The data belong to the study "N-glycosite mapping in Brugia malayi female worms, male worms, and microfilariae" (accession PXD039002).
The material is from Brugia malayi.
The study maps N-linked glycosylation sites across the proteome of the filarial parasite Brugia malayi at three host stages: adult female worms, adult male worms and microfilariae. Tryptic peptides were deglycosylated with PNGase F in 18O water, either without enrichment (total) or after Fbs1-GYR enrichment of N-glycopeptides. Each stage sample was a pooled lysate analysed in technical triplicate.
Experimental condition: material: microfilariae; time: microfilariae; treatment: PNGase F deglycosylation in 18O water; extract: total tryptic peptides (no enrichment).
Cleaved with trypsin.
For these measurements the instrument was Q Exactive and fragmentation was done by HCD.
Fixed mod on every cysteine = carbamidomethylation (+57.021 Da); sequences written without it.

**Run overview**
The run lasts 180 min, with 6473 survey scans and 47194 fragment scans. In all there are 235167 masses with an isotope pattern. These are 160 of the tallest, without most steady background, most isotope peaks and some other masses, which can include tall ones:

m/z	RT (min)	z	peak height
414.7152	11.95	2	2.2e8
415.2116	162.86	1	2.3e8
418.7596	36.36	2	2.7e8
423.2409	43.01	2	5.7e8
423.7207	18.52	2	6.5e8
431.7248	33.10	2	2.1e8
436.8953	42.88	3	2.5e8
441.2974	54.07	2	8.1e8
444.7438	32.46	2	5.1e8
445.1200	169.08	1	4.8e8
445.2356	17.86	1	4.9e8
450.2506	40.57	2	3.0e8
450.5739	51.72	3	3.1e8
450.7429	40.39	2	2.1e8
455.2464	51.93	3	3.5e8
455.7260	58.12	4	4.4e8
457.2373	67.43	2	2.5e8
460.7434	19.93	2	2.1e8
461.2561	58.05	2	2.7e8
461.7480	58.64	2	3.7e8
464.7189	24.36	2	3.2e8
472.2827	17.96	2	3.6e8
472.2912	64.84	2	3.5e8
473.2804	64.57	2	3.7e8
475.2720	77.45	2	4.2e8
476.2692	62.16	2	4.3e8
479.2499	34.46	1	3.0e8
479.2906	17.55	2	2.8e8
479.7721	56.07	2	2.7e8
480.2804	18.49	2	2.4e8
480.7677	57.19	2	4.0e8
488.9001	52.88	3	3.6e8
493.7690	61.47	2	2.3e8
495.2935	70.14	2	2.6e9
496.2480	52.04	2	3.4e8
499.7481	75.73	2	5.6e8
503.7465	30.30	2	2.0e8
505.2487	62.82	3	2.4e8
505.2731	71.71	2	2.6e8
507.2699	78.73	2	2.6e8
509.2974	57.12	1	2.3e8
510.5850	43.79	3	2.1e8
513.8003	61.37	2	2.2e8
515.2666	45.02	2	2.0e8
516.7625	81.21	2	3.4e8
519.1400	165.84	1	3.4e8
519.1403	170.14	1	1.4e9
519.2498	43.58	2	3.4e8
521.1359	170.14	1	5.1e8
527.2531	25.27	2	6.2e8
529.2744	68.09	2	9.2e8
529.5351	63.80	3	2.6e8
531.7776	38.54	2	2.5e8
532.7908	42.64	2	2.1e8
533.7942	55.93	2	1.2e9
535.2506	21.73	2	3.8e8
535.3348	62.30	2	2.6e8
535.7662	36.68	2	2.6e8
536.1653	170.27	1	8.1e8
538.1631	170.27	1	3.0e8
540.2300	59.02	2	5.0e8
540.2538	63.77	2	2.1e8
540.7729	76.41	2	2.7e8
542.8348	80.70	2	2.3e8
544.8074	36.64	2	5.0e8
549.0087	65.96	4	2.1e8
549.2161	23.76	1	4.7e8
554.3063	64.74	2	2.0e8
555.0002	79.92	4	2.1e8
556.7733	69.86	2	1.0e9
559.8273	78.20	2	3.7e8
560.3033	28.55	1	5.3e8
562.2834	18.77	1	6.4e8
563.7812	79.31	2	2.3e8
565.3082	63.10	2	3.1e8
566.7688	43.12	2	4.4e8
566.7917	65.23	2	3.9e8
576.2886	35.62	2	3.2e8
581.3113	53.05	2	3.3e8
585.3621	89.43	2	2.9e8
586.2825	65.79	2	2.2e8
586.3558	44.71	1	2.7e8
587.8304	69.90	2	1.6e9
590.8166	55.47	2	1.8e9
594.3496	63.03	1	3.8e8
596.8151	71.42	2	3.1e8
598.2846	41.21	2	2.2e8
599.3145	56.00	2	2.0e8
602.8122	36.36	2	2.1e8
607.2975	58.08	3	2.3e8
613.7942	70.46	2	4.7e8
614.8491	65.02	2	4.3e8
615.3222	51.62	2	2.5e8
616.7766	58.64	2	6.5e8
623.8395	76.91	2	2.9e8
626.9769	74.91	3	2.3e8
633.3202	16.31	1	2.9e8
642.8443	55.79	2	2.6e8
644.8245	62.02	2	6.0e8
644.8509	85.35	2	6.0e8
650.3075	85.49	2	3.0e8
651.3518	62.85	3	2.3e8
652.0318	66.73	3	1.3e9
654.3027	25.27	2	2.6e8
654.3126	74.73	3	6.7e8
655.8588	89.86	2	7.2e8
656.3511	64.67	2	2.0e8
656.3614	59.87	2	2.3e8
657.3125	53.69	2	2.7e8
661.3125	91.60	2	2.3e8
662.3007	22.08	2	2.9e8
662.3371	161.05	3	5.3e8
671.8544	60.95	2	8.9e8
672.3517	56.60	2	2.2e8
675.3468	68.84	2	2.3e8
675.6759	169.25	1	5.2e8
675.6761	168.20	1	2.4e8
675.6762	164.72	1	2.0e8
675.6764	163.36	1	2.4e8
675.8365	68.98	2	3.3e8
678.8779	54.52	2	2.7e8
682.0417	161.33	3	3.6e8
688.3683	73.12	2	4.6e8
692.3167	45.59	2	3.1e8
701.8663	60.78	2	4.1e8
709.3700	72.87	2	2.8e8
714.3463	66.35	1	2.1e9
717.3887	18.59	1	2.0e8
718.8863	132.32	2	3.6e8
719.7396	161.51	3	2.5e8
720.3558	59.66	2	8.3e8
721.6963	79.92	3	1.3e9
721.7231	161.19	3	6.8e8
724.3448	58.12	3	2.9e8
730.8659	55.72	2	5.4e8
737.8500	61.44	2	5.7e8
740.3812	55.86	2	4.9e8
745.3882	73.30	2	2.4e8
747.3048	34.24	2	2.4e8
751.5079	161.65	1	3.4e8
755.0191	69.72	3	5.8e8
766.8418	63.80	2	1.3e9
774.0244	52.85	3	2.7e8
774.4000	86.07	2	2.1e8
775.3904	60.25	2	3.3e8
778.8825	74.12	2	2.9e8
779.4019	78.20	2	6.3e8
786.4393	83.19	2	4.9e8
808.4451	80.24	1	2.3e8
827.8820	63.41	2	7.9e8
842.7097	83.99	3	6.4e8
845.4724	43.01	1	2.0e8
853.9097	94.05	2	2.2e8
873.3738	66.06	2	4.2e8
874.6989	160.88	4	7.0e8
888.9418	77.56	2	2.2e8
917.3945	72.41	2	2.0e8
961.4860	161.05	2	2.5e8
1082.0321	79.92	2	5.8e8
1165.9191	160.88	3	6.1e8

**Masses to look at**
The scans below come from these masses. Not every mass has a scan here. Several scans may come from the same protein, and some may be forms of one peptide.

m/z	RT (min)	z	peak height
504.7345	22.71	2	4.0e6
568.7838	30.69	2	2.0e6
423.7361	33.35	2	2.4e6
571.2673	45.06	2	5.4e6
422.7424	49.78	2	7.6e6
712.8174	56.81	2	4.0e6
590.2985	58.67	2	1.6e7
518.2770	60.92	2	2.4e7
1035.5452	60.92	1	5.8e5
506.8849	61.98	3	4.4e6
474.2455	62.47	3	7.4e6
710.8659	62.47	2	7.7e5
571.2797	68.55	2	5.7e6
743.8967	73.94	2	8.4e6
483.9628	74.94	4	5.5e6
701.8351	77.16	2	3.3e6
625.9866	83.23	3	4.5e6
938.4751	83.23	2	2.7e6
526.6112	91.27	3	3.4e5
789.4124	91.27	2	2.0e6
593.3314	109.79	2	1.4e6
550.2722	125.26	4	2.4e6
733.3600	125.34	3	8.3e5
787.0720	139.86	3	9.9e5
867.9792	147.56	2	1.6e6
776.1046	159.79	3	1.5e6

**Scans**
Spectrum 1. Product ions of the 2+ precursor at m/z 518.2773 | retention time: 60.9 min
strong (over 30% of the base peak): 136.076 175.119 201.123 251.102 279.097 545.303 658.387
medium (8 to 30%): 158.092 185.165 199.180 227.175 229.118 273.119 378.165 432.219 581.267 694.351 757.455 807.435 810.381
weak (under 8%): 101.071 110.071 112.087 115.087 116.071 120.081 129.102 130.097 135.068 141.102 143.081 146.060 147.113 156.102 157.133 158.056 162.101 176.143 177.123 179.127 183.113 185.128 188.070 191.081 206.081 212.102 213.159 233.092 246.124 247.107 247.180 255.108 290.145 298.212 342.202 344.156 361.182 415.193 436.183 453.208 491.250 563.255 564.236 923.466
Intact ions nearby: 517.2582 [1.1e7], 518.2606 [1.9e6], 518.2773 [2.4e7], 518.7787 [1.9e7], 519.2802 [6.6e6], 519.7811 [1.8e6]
Labelled peaks: 175.12 [y1 +R], 290.15 [y2 +D], 361.18 [y3 +A], 432.22 [y4 +A], 545.30 [y5 +L], 658.39 [y6 +I], 757.46 [y7 +V], 279.10 [b2 +DY], 378.17 [b3 +V], 491.25 [b4 +I], 158.09 [y1-NH3], 273.12 [y2-NH3], 344.16 [y3-NH3], 415.19 [y4-NH3], 251.10 [a2], 115.09 [internal AA-CO], 143.08 [internal AA], 157.13 [internal LA-CO], 185.13 [internal LA], 185.17 [internal VI-CO], 199.18 [internal IL-CO], 213.16 [internal VI], 227.18 [internal IL], 298.21 [internal ILA], 112.09 [imm. R-NH3], 136.08 [imm. Y]
Likeliest peptide: DYVILAADR - secure

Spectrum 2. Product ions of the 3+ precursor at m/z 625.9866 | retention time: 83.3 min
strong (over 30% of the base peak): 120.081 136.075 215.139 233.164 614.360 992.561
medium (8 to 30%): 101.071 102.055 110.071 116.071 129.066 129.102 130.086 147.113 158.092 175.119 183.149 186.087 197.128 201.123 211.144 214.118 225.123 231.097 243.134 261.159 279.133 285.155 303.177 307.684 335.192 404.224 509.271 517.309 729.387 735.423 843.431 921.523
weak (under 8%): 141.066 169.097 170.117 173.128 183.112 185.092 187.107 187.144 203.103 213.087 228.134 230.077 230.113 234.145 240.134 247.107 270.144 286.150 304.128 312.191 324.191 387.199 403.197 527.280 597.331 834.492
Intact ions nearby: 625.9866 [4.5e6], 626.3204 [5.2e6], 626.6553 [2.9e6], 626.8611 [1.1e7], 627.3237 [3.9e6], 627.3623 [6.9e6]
Labelled peaks: 175.12 [y1 +R], 303.18 [y2 +Q], 404.22 [y3 +T], 517.31 [y4 +L], 614.36 [y5 +P], 307.68 [y5^2], 729.39 [y6 +D], 843.43 [y7 +N], 243.13 [b2 +EI], 527.28 [b5 +VNA], 158.09 [y1-NH3], 286.15 [y2-NH3], 387.20 [y3-NH3], 597.33 [y5-NH3], 225.12 [b2-H2O], 324.19 [b3-H2O], 509.27 [b5-H2O], 102.06 [a1], 215.14 [a2], 183.15 [internal PL-CO], 185.09 [internal DP-CO], 186.09 [internal NA], 203.10 [internal TE-CO], 211.14 [internal PL], 213.09 [internal DP], 214.12 [internal VN], 228.13 [internal LN], 230.08 [internal ND], 230.11 [internal TQ], 231.10 [internal TE], 285.16 [internal VNA], 312.19 [internal PLT], 101.07 [imm. Q], 136.08 [imm. Y]
Likeliest peptide: EIVNAYTELNDPLTQR - secure
Likely also present: FLASVSTVLTSK (2+, m/z 626.86): 147.11 [y1], 234.15 [y2], 261.16 [b2], 335.19 [y3], 735.42 [y7], 834.49 [y8], 921.52 [y9], 992.56 [y10]

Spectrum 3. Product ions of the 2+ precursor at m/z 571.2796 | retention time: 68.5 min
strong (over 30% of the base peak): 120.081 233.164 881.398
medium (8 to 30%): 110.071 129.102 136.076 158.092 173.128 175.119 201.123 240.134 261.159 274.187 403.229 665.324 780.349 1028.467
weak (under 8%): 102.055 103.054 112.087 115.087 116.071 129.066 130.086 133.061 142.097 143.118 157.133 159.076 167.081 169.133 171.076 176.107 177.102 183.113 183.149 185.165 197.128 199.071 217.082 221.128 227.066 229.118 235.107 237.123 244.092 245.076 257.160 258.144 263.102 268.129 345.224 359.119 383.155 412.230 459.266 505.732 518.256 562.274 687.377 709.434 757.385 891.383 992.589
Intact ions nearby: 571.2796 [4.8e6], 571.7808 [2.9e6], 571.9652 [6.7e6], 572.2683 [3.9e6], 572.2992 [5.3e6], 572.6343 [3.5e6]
Labelled peaks: 175.12 [y1 +R], 274.19 [y2 +V], 403.23 [y3 +E], 518.26 [y4 +D], 665.32 [y5 +F], 780.35 [y6 +D], 881.40 [y7 +T], 1028.47 [y8 +F], 261.16 [b2 +IF], 158.09 [y1-NH3], 257.16 [y2-NH3], 505.73 [y8-H2O^2], 233.16 [a2], 562.27 [precursor-H2O^2], 199.07 [internal TD-H2O], 201.12 [internal EV-CO], 217.08 [internal TD], 227.07 [internal DE-H2O], 229.12 [internal EV], 235.11 [internal DF-CO], 245.08 [internal DE], 263.10 [internal DF], 102.06 [imm. E], 112.09 [imm. R-NH3], 120.08 [imm. F]
Likeliest peptide: IFTDFDEVR - secure

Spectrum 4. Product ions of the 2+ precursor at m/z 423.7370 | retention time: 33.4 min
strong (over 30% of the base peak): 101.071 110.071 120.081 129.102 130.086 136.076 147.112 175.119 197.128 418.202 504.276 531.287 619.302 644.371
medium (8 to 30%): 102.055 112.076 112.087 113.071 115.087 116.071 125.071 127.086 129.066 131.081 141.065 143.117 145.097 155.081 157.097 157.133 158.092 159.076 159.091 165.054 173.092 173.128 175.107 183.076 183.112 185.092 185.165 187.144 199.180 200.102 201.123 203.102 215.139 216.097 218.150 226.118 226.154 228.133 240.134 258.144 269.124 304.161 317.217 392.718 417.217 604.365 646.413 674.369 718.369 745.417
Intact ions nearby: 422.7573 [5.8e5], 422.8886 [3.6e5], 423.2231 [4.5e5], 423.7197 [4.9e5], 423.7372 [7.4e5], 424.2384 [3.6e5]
Labelled peaks: 175.12 [y1 +R], 304.16 [y2 +E], 418.20 [y3 +N], 531.29 [y4 +I], 644.37 [y5 +L], 745.42 [y6 +T], 203.10 [b2 +TT], 158.09 [y1-NH3], 185.09 [b2-H2O], 175.11 [a2], 102.06 [imm. E], 112.09 [imm. R-NH3]
Likeliest peptide: TTLINER - secure

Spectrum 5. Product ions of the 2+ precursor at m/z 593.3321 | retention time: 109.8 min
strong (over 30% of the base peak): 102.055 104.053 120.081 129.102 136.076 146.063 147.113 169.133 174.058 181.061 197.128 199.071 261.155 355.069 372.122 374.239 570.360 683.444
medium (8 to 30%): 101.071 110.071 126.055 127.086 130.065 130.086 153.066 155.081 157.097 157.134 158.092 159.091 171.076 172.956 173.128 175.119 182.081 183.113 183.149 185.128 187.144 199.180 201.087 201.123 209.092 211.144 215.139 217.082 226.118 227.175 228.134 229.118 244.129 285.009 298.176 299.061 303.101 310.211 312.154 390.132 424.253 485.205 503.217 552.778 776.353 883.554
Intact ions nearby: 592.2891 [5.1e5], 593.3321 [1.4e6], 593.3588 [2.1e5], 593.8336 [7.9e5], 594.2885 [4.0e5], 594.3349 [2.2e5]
Labelled peaks: 147.11 [y1 +K], 261.16 [y2 +N], 374.24 [y3 +I], 570.36 [y5 +PV], 683.44 [y6 +I], 883.55 [y8 +SL], 174.06 [b1 +(ac)-M], 303.10 [b2 +E], 390.13 [b3 +S], 503.22 [b4 +L], 129.10 [y1-H2O], 130.09 [y1-NH3], 244.13 [y2-NH3], 372.12 [b3-H2O], 485.21 [b4-H2O], 146.06 [a1], 310.21 [internal IPV], 424.25 [internal PVIN], 102.06 [imm. E], 104.05 [imm. M]
Likeliest peptide: (ac)-MESLIPVINK - secure

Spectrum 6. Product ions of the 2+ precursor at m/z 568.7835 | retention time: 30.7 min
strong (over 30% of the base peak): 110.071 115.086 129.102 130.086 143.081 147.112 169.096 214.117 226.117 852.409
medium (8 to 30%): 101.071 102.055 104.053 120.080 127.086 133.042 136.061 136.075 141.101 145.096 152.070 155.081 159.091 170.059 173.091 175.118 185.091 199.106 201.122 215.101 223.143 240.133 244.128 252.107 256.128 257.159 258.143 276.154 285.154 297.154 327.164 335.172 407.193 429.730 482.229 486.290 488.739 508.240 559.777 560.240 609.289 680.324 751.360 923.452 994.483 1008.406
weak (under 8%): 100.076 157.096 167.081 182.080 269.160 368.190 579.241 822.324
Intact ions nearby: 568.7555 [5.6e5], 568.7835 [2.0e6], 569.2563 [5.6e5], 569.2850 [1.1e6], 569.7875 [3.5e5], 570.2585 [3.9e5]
Labelled peaks: 147.11 [y1 +K], 276.15 [y2 +E], 407.19 [y3 +M], 508.24 [y4 +T], 609.29 [y5 +T], 680.32 [y6 +A], 751.36 [y7 +A], 852.41 [y8 +T], 923.45 [y9 +A], 994.48 [y10 +A], 143.08 [b2 +AA], 214.12 [b3 +A], 285.15 [b4 +A], 129.10 [y1-H2O], 130.09 [y1-NH3], 258.14 [y2-H2O], 488.74 [y10-H2O^2], 368.19 [b5-H2O], 115.09 [a2], 257.16 [a4], 559.78 [precursor-H2O^2], 145.10 [internal AT-CO], 155.08 [internal AT-H2O], 173.09 [internal AT], 226.12 [internal AAT-H2O], 244.13 [internal AAT], 102.06 [imm. E], 104.05 [imm. M]
Likeliest peptide: AAAATAATTMEK - secure

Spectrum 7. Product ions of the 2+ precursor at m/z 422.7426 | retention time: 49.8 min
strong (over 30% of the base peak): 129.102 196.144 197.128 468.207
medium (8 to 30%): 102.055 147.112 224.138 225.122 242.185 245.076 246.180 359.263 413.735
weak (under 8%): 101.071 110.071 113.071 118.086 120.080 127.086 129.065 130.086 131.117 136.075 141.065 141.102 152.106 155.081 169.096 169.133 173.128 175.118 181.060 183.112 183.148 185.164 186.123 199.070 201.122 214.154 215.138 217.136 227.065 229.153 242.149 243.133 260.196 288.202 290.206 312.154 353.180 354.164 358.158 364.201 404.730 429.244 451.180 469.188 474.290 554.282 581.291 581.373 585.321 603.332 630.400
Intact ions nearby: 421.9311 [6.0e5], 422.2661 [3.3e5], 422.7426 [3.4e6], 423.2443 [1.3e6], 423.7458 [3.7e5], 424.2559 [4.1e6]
Labelled peaks: 118.09 [y1 +V], 246.18 [y2 +K], 359.26 [y3 +I], 474.29 [y4 +D], 603.33 [y5 +E], 242.15 [b2 +QL], 364.20 [b6^2], 229.15 [y2-NH3], 585.32 [y5-H2O], 224.14 [b2-H2O], 225.12 [b2-NH3], 353.18 [b3-H2O], 354.16 [b3-NH3], 468.21 [b4-H2O], 469.19 [b4-NH3], 581.29 [b5-H2O], 101.07 [a1], 214.15 [a2], 413.74 [precursor-H2O^2], 358.16 [internal LED], 102.06 [imm. E]
Likeliest peptide: QLEDIKV - secure

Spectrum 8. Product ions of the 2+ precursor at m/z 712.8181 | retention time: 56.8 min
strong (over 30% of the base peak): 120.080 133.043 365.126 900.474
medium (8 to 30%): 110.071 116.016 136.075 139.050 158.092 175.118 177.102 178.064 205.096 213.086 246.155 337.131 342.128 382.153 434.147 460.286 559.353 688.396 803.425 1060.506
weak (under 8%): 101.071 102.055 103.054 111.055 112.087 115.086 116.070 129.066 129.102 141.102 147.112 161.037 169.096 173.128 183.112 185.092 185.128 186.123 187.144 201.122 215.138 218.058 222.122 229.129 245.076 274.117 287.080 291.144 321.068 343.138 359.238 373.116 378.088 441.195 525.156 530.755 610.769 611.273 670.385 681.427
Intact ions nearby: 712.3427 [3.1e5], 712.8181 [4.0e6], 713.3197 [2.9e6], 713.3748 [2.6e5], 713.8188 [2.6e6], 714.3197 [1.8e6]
Labelled peaks: 175.12 [y1 +R], 246.16 [y2 +A], 359.24 [y3 +L], 460.29 [y4 +T], 559.35 [y5 +V], 688.40 [y6 +E], 803.43 [y7 +D], 900.47 [y8 +P], 1060.51 [y9 +C], 530.76 [y9^2], 610.77 [y10^2 +C], 205.10 [b2 +FG], 365.13 [b3 +C], 525.16 [b4 +C], 158.09 [y1-NH3], 229.13 [y2-NH3], 670.39 [y6-H2O], 177.10 [a2], 337.13 [a3], 173.13 [internal VT-CO], 183.11 [internal VT-H2O], 185.09 [internal PD-CO], 185.13 [internal LA], 187.14 [internal TL-CO], 201.12 [internal VT], 213.09 [internal PD], 215.14 [internal TL], 218.06 [internal GC], 245.08 [internal DE], 321.07 [internal CC], 342.13 [internal PDE], 373.12 [internal CPD], 378.09 [internal GCC], 441.20 [internal PDEV], 102.06 [imm. E], 112.09 [imm. R-NH3], 120.08 [imm. F], 133.04 [imm. C(cam)], 611.27 [y10^2 13C]
Likeliest peptide: FGCCPDEVTLAR - secure

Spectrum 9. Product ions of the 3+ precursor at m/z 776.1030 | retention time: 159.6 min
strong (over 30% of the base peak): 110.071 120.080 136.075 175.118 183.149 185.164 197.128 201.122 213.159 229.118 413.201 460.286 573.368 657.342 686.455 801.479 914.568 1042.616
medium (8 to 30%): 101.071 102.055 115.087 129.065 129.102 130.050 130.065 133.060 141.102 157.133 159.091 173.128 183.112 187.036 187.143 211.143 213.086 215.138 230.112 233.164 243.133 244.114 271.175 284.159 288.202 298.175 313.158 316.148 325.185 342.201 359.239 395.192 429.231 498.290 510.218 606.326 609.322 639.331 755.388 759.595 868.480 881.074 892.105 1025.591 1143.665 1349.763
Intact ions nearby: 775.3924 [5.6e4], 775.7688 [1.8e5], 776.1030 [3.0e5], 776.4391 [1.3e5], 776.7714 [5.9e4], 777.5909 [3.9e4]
Labelled peaks: 175.12 [y1 +R], 288.20 [y2 +I], 359.24 [y3 +A], 460.29 [y4 +T], 573.37 [y5 +L], 686.46 [y6 +I], 801.48 [y7 +D], 914.57 [y8 +L], 1042.62 [y9 +Q], 1143.67 [y10 +T], 213.16 [b2 +VL], 342.20 [b3 +E], 429.23 [b4 +S], 657.34 [b6 +ID], 271.18 [y2-NH3], 1025.59 [y9-NH3], 639.33 [b6-H2O], 185.16 [a2], 173.13 [internal SI-CO], 183.11 [internal SI-H2O], 183.15 [internal PL-CO], 187.14 [internal LT-CO], 197.13 [internal LT-H2O], 201.12 [internal SI], 211.14 [internal PL], 213.09 [internal DP], 215.14 [internal LT], 229.12 [internal ID], 230.11 [internal TQ], 243.13 [internal LE], 298.18 [internal PLS], 316.15 [internal SID], 413.20 [internal SIDP], 101.07 [imm. Q], 102.06 [imm. E]
Likeliest peptide: VLESIDPLSDLTQLDILTAIR picked at isotope +1 - secure

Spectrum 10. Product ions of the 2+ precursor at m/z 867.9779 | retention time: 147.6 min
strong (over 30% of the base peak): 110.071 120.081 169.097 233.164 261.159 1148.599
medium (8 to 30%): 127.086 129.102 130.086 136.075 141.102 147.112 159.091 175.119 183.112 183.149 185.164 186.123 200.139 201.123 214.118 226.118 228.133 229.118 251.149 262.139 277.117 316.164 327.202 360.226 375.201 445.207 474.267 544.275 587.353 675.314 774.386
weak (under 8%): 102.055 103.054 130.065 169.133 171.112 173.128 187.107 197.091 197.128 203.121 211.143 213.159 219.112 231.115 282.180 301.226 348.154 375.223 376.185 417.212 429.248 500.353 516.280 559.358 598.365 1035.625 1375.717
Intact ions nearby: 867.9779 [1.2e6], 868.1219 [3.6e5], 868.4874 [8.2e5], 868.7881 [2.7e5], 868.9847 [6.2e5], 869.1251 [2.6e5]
Labelled peaks: 147.11 [y1 +K], 262.14 [y2 +D], 375.22 [y3 +I], 1148.60 [y10], 1375.72 [y12 +NL], 261.16 [b2 +FI], 360.23 [b3 +V], 474.27 [b4 +N], 587.35 [b5 +L], 129.10 [y1-H2O], 130.09 [y1-NH3], 233.16 [a2], 559.36 [a5], 282.18 [internal LPA], 316.16 [internal PAF], 327.20 [internal IVN], 348.15 [internal AFE], 376.19 [internal FEV], 429.25 [internal LPAF], 445.21 [internal PAFE], 544.28 [internal PAFEV], 675.31 [internal PAFEVM], 102.06 [imm. E], 120.08 [imm. F]
Likeliest peptide: FIVNLPAFEVMVIDK - secure

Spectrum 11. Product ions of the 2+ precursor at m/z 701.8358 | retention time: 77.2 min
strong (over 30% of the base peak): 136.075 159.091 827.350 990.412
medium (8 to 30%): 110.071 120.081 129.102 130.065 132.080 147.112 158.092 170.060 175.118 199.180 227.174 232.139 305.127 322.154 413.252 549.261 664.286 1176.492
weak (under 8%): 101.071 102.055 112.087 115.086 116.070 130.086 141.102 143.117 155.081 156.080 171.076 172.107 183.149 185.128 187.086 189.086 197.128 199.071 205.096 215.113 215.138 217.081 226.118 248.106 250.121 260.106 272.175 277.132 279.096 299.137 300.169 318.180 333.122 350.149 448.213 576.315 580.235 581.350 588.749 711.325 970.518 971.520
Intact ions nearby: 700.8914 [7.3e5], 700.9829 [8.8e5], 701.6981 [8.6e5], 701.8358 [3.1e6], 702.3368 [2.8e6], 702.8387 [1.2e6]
Labelled peaks: 175.12 [y1 +R], 232.14 [y2 +G], 448.21 [y4 +SE], 549.26 [y5 +T], 664.29 [y6 +D], 827.35 [y7 +Y], 990.41 [y8 +Y], 1176.49 [y9 +W], 588.75 [y9^2], 227.17 [b2 +LL], 413.25 [b3 +W], 576.32 [b4 +Y], 158.09 [y1-NH3], 215.11 [y2-NH3], 580.24 [y9-NH3^2], 199.18 [a2], 171.08 [internal TS-H2O], 189.09 [internal TS], 199.07 [internal DT-H2O], 217.08 [internal DT], 272.18 [internal LW-CO], 279.10 [internal YD], 300.17 [internal LW], 322.15 [internal WY-CO], 350.15 [internal WY], 102.06 [imm. E], 112.09 [imm. R-NH3], 136.08 [imm. Y], 159.09 [imm. W]
Likeliest peptide: LLWYYDTSEGR - secure

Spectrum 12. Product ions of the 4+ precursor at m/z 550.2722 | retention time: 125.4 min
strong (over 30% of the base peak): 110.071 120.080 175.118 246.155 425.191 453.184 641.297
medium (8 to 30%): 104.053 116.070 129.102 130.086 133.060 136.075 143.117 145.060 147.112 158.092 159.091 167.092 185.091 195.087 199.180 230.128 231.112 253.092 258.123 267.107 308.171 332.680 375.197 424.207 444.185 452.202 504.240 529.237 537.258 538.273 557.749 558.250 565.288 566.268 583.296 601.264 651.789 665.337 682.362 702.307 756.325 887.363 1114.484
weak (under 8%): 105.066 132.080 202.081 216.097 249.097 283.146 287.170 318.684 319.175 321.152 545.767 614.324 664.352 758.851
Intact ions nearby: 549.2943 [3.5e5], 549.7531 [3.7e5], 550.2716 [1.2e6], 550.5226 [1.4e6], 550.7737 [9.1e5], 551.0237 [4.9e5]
Labelled peaks: 175.12 [y1 +R], 246.16 [y2 +A], 375.20 [y3 +E], 504.24 [y4 +E], 641.30 [y5 +H], 321.15 [y5^2], 756.33 [y6 +D], 887.36 [y7 +M], 444.19 [y7^2], 529.24 [y9^2 +GI], 1114.48 [y10 +G], 557.75 [y10^2], 601.26 [y11^2 +S], 651.79 [y12^2 +T], 702.31 [y13^2 +T], 758.85 [y14^2 +L], 583.30 [b5], 682.36 [b6 +V], 158.09 [y1-NH3], 258.12 [b2-H2O], 452.20 [b4-H2O], 453.18 [b4-NH3], 565.29 [b5-H2O], 566.27 [b5-NH3], 283.15 [b5-H2O^2], 664.35 [b6-H2O], 665.34 [b6-NH3], 332.68 [b6-H2O^2], 545.77 [precursor-H2O^4], 145.06 [internal SG], 167.09 [internal GH-CO], 195.09 [internal GH], 202.08 [internal SGG], 249.10 [internal HE-H2O], 253.09 [internal DH], 267.11 [internal HE], 308.17 [internal GHL], 104.05 [imm. M], 110.07 [imm. H], 120.08 [imm. F], 558.25 [y10^2 13C]
Likeliest peptide: QFGHLVLTTSGGIMDHEEAR - secure

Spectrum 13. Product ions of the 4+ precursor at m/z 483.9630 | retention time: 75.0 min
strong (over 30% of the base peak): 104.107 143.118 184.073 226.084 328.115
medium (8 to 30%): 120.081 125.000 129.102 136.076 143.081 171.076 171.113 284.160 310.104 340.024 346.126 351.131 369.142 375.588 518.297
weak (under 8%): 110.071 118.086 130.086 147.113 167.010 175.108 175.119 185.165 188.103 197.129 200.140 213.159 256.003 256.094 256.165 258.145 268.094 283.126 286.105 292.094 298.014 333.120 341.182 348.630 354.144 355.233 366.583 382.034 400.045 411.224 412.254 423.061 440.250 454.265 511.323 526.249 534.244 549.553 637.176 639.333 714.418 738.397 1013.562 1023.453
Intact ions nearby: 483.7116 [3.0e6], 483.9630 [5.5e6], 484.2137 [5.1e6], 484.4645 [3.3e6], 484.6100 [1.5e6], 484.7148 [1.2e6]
Labelled peaks: none made
Likeliest peptide: no reliable match

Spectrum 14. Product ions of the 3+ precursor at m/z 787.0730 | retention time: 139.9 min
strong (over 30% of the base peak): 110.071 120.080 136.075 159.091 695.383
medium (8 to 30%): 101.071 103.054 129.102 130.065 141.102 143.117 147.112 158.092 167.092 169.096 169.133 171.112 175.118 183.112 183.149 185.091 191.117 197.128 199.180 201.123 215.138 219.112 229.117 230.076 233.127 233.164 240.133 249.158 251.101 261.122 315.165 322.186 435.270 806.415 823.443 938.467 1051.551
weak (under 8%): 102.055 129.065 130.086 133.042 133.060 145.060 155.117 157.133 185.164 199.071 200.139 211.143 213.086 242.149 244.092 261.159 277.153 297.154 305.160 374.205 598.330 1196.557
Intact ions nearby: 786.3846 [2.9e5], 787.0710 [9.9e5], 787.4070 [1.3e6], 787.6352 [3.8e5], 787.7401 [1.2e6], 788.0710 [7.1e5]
Labelled peaks: 175.12 [y1 +R], 322.19 [y2 +F], 435.27 [y3 +I], 598.33 [y4 +Y], 695.38 [y5 +P], 823.44 [y6 +Q], 938.47 [y7 +D], 1051.55 [y8 +I], 219.11 [b2 +AF], 158.09 [y1-NH3], 305.16 [y2-NH3], 806.42 [y6-NH3], 191.12 [a2], 143.12 [internal LG-CO], 145.06 [internal GS], 171.11 [internal LG], 201.12 [internal ID-CO], 229.12 [internal ID], 230.08 [internal GN(deam)G], 233.13 [internal PY-CO], 233.16 [internal FL-CO], 244.09 [internal DQ], 249.16 [internal YL-CO], 261.12 [internal PY], 261.16 [internal FL], 277.15 [internal YL], 374.21 [internal PYI], 101.07 [imm. Q], 120.08 [imm. F], 136.08 [imm. Y]
Likeliest peptide: AFLGSVDYLGN(deam)GIIDQPYIFR - favoured or AFLGSVDYLGNGIIDQPYIFR picked at isotope +1 - outside chance
The 1 Da shift has two readings: isotope or deamidation.

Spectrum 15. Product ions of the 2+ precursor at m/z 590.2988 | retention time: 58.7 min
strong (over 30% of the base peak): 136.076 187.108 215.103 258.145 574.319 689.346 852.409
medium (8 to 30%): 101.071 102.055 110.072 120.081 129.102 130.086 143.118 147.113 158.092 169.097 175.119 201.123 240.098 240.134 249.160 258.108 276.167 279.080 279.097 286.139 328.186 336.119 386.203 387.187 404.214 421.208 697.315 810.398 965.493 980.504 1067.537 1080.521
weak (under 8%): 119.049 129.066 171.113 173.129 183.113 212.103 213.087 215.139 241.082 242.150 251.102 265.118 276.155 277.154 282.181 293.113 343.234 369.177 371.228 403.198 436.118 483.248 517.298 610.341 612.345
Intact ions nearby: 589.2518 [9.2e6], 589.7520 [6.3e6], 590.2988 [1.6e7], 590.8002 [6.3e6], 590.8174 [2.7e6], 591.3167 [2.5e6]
Labelled peaks: 147.11 [y1 +K], 276.16 [y2 +E], 404.21 [y3 +Q], 517.30 [y4 +L], 574.32 [y5 +G], 689.35 [y6 +D], 852.41 [y7 +Y], 965.49 [y8 +I], 483.25 [y8^2], 1080.52 [y9 +D], 215.10 [b2 +VD], 328.19 [b3 +I], 129.10 [y1-H2O], 130.09 [y1-NH3], 258.15 [y2-H2O], 386.20 [y3-H2O], 387.19 [y3-NH3], 187.11 [a2], 143.12 [internal GL-CO], 171.11 [internal GL], 240.10 [internal QE-H2O], 242.15 [internal LQ], 249.16 [internal IY-CO], 251.10 [internal YD-CO], 258.11 [internal QE], 277.15 [internal IY], 279.10 [internal YD], 286.14 [internal DGL], 336.12 [internal YDG], 101.07 [imm. Q], 102.06 [imm. E], 136.08 [imm. Y]
Likeliest peptide: VDIYDGLQEK - secure
Likely also present: ISGLIYEETR (2+, m/z 590.82): 175.12 [y1], 201.12 [b2], 276.17 [y2], 371.23 [b4], 697.32 [y5], 810.40 [y6], 980.50 [y8], 1067.54 [y9]

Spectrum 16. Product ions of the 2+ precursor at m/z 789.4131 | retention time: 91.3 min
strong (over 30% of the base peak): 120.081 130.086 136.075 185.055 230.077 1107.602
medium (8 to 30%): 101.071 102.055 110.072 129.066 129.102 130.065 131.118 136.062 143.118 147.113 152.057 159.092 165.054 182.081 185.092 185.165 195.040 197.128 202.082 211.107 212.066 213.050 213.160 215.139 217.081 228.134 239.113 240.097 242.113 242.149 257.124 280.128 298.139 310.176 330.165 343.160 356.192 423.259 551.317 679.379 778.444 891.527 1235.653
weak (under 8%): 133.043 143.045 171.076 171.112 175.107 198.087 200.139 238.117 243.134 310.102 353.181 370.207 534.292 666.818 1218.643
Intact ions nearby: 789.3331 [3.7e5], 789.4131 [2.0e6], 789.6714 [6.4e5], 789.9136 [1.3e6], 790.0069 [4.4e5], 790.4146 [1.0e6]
Labelled peaks: 147.11 [y1 +K], 310.18 [y2 +Y], 423.26 [y3 +L], 551.32 [y4 +Q], 679.38 [y5 +Q], 778.44 [y6 +V], 891.53 [y7 +L], 1107.60 [y9 +SE], 1235.65 [y10 +Q], 230.08 [b2 +DN], 343.16 [b3 +L], 129.10 [y1-H2O], 130.09 [y1-NH3], 534.29 [y4-NH3], 1218.64 [y10-NH3], 212.07 [b2-H2O], 213.05 [b2-NH3], 202.08 [a2], 185.17 [internal LV-CO], 200.14 [internal NL-CO], 213.16 [internal LV], 215.14 [internal EL-CO], 217.08 [internal SE], 228.13 [internal NL], 242.15 [internal LQ], 243.13 [internal EL], 257.12 [internal QQ], 330.17 [internal SEL], 356.19 [internal NLQ], 370.21 [internal QQL], 101.07 [imm. Q], 102.06 [imm. E], 136.08 [imm. Y]
Likeliest peptide: DNLQSELVQQLYK - secure

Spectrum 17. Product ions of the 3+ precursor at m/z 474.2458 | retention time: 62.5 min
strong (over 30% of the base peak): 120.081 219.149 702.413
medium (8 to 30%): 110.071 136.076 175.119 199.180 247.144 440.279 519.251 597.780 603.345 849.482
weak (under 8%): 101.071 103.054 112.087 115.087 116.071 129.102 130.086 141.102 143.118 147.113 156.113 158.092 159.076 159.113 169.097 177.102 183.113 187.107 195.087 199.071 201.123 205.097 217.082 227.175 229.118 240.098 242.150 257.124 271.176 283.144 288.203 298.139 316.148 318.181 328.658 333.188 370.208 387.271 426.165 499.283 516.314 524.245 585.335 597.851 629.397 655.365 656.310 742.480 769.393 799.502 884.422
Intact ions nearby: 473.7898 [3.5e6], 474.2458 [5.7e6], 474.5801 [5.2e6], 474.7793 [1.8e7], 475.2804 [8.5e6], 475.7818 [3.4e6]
Labelled peaks: 175.12 [y1 +R], 333.19 [y3 +GT], 519.25 [y5 +GE], 656.31 [y6 +H], 328.66 [y6^2], 769.39 [y7 +L], 884.42 [y8 +D], 524.25 [y9^2 +Y], 597.78 [y10^2 +F], 227.18 [b2 +LI], 158.09 [y1-NH3], 199.18 [a2], 159.08 [internal GT], 195.09 [internal HG], 201.12 [internal DL-CO], 229.12 [internal DL], 426.17 [internal FYD], 110.07 [imm. H], 112.09 [imm. R-NH3], 120.08 [imm. F], 136.08 [imm. Y]
Likeliest peptide: LIFYDLHGEGTR - secure

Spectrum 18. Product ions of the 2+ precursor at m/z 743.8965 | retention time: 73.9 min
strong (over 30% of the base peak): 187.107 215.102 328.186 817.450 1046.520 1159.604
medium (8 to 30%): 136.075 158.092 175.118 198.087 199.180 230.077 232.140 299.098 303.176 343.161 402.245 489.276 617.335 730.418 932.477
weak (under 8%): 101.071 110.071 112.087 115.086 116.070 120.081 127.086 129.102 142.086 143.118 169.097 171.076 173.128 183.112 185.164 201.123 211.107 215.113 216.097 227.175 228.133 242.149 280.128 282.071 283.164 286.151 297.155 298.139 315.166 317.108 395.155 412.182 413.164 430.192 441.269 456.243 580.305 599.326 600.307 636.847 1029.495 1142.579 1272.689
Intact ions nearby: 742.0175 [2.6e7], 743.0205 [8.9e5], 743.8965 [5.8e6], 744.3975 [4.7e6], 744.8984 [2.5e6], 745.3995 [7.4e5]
Labelled peaks: 175.12 [y1 +R], 232.14 [y2 +G], 303.18 [y3 +A], 402.25 [y4 +V], 489.28 [y5 +S], 617.34 [y6 +Q], 730.42 [y7 +I], 817.45 [y8 +S], 932.48 [y9 +D], 1046.52 [y10 +N], 1159.60 [y11 +L], 580.31 [y11^2], 1272.69 [y12 +I], 636.85 [y12^2], 215.10 [b2 +DV], 328.19 [b3 +I], 441.27 [b4 +L], 158.09 [y1-NH3], 215.11 [y2-NH3], 286.15 [y3-NH3], 599.33 [y6-H2O], 600.31 [y6-NH3], 1029.50 [y10-NH3], 1142.58 [y11-NH3], 187.11 [a2], 173.13 [internal SI-CO], 183.11 [internal SI-H2O], 198.09 [internal QS-H2O], 199.18 [internal IL-CO], 201.12 [internal SI], 216.10 [internal QS], 227.18 [internal IL], 228.13 [internal LN], 230.08 [internal ND], 242.15 [internal IQ], 297.16 [internal QSV-H2O], 299.10 [internal NDS-H2O], 315.17 [internal QSV], 317.11 [internal NDS], 343.16 [internal LND], 430.19 [internal LNDS], 456.24 [internal ILND], 101.07 [imm. Q], 112.09 [imm. R-NH3]
Likeliest peptide: DVILNDSIQSVAGR - secure

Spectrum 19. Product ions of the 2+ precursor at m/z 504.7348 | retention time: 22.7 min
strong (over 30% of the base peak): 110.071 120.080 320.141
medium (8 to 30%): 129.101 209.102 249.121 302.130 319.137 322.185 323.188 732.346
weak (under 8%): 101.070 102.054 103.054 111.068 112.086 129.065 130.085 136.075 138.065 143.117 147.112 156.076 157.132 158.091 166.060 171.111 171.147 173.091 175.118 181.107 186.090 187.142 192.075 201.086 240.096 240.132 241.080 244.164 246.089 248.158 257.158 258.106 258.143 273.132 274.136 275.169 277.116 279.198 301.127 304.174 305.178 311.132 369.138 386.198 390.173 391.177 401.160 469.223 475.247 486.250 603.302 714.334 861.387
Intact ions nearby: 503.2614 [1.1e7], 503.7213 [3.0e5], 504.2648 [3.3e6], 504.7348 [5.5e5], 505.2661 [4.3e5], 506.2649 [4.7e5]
Labelled peaks: 147.11 [y1 +K], 275.17 [y2 +Q], 475.25 [y4 +AE], 603.30 [y5 +Q], 732.35 [y6 +E], 861.39 [y7 +E], 277.12 [b2 +FE], 129.10 [y1-H2O], 130.09 [y1-NH3], 257.16 [y2-H2O], 258.14 [y2-NH3], 386.20 [y3-H2O], 714.33 [y6-H2O], 249.12 [a2], 101.07 [imm. Q], 102.05 [imm. E], 120.08 [imm. F]
Likeliest peptide: FEEQAEQK - secure

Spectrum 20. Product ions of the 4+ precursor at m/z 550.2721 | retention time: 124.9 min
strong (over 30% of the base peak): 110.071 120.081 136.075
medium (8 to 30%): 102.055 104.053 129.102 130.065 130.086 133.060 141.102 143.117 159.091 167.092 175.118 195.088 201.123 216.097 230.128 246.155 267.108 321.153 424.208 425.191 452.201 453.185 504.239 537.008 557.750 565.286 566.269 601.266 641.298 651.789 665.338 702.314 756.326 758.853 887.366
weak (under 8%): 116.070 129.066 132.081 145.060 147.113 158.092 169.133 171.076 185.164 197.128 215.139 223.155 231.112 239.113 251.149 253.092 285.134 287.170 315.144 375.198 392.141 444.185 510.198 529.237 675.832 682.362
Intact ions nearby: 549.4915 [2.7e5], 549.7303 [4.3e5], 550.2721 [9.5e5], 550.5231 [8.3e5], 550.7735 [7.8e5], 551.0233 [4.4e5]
Same precursor as scan 12. The peaks in common include that scan's y7, y7^2, y9^2, y10^2, y11^2, y12^2, y13^2 and y14^2.
Labelled peaks: 175.12 [y1 +R], 246.16 [y2 +A], 375.20 [y3 +E], 504.24 [y4 +E], 641.30 [y5 +H], 321.15 [y5^2], 756.33 [y6 +D], 887.37 [y7 +M], 444.19 [y7^2], 529.24 [y9^2 +GI], 557.75 [y10^2 +G], 601.27 [y11^2 +S], 651.79 [y12^2 +T], 702.31 [y13^2 +T], 758.85 [y14^2 +L], 682.36 [b6], 158.09 [y1-NH3], 315.14 [b3-H2O], 452.20 [b4-H2O], 453.19 [b4-NH3], 565.29 [b5-H2O], 566.27 [b5-NH3], 665.34 [b6-NH3], 145.06 [internal SG], 167.09 [internal GH-CO], 195.09 [internal GH], 197.13 [internal LT-H2O], 215.14 [internal LT], 223.16 [internal HL-CO], 239.11 [internal HE-CO], 251.15 [internal HL], 253.09 [internal DH], 267.11 [internal HE], 102.06 [imm. E], 104.05 [imm. M], 110.07 [imm. H], 120.08 [imm. F]
Likeliest peptide: QFGHLVLTTSGGIMDHEEAR - secure

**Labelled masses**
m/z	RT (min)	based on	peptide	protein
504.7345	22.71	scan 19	FEEQAEQK	Bma-kars-1
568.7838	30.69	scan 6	AAAATAATTMEK	Bma-kars-1
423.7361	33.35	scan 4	TTLINER	Bma-kars-1
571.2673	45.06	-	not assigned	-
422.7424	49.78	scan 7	QLEDIKV	Bma-pbs-4
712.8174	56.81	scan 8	FGCCPDEVTLAR	Bma-mig-6
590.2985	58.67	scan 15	VDIYDGLQEK	Bma-kars-1
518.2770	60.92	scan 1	DYVILAADR	Bma-pbs-4
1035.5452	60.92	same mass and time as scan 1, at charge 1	DYVILAADR	Bma-pbs-4
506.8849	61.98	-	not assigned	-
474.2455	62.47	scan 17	LIFYDLHGEGTR	Bma-kars-1
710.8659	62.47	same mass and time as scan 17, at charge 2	LIFYDLHGEGTR	Bma-kars-1
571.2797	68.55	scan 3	IFTDFDEVR	Bma-drp-1
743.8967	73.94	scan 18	DVILNDSIQSVAGR	Bma-kars-1
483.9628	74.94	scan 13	not assigned	-
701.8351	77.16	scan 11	LLWYYDTSEGR	Bma-mig-6
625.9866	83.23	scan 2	EIVNAYTELNDPLTQR	Bma-kars-1
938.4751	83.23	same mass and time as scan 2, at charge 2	EIVNAYTELNDPLTQR	Bma-kars-1
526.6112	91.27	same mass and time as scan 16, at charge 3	DNLQSELVQQLYK	Bma-drp-1
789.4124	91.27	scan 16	DNLQSELVQQLYK	Bma-drp-1
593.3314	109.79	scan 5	(ac)-MESLIPVINK	Bma-drp-1
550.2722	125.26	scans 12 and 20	QFGHLVLTTSGGIMDHEEAR	bma-rps-22
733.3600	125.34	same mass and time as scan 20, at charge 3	QFGHLVLTTSGGIMDHEEAR	bma-rps-22
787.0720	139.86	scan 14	AFLGSVDYLGN(deam)GIIDQPYIFR (uncertain)	Bma-pbs-4
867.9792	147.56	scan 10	FIVNLPAFEVMVIDK	Bma-pbs-4
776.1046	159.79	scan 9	VLESIDPLSDLTQLDILTAIR picked at isotope +1	Bma-drp-1

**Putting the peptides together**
- Scans 1, 7, 10 and 14: 4 peptides of Proteasome subunit beta (Bma-pbs-4, A0A1P6BL35). These scans cover residues 14-22, 118-138, 177-191 and 196-202 of its 202 residues.
- Scans 2, 4, 6, 15, 17, 18 and 19: 7 peptides of Lysine--tRNA ligase (Bma-kars-1, A0A0I9N4I6). These scans cover residues 59-70, 91-97, 128-141, 152-163, 405-414, 505-520 and 523-530 of its 600 residues.
- Scans 3, 5, 9 and 16: 4 peptides of dynamin GTPase (Bma-drp-1, A0A1I9G0N1). These scans cover residues 34-43, 136-144, 413-433 and 684-696 of its 740 residues.
- Scans 8 and 11: 2 peptides of Papilin (Bma-mig-6, A0A4E9FM26). These scans cover residues 877-888 and 1121-1131 of its 2166 residues.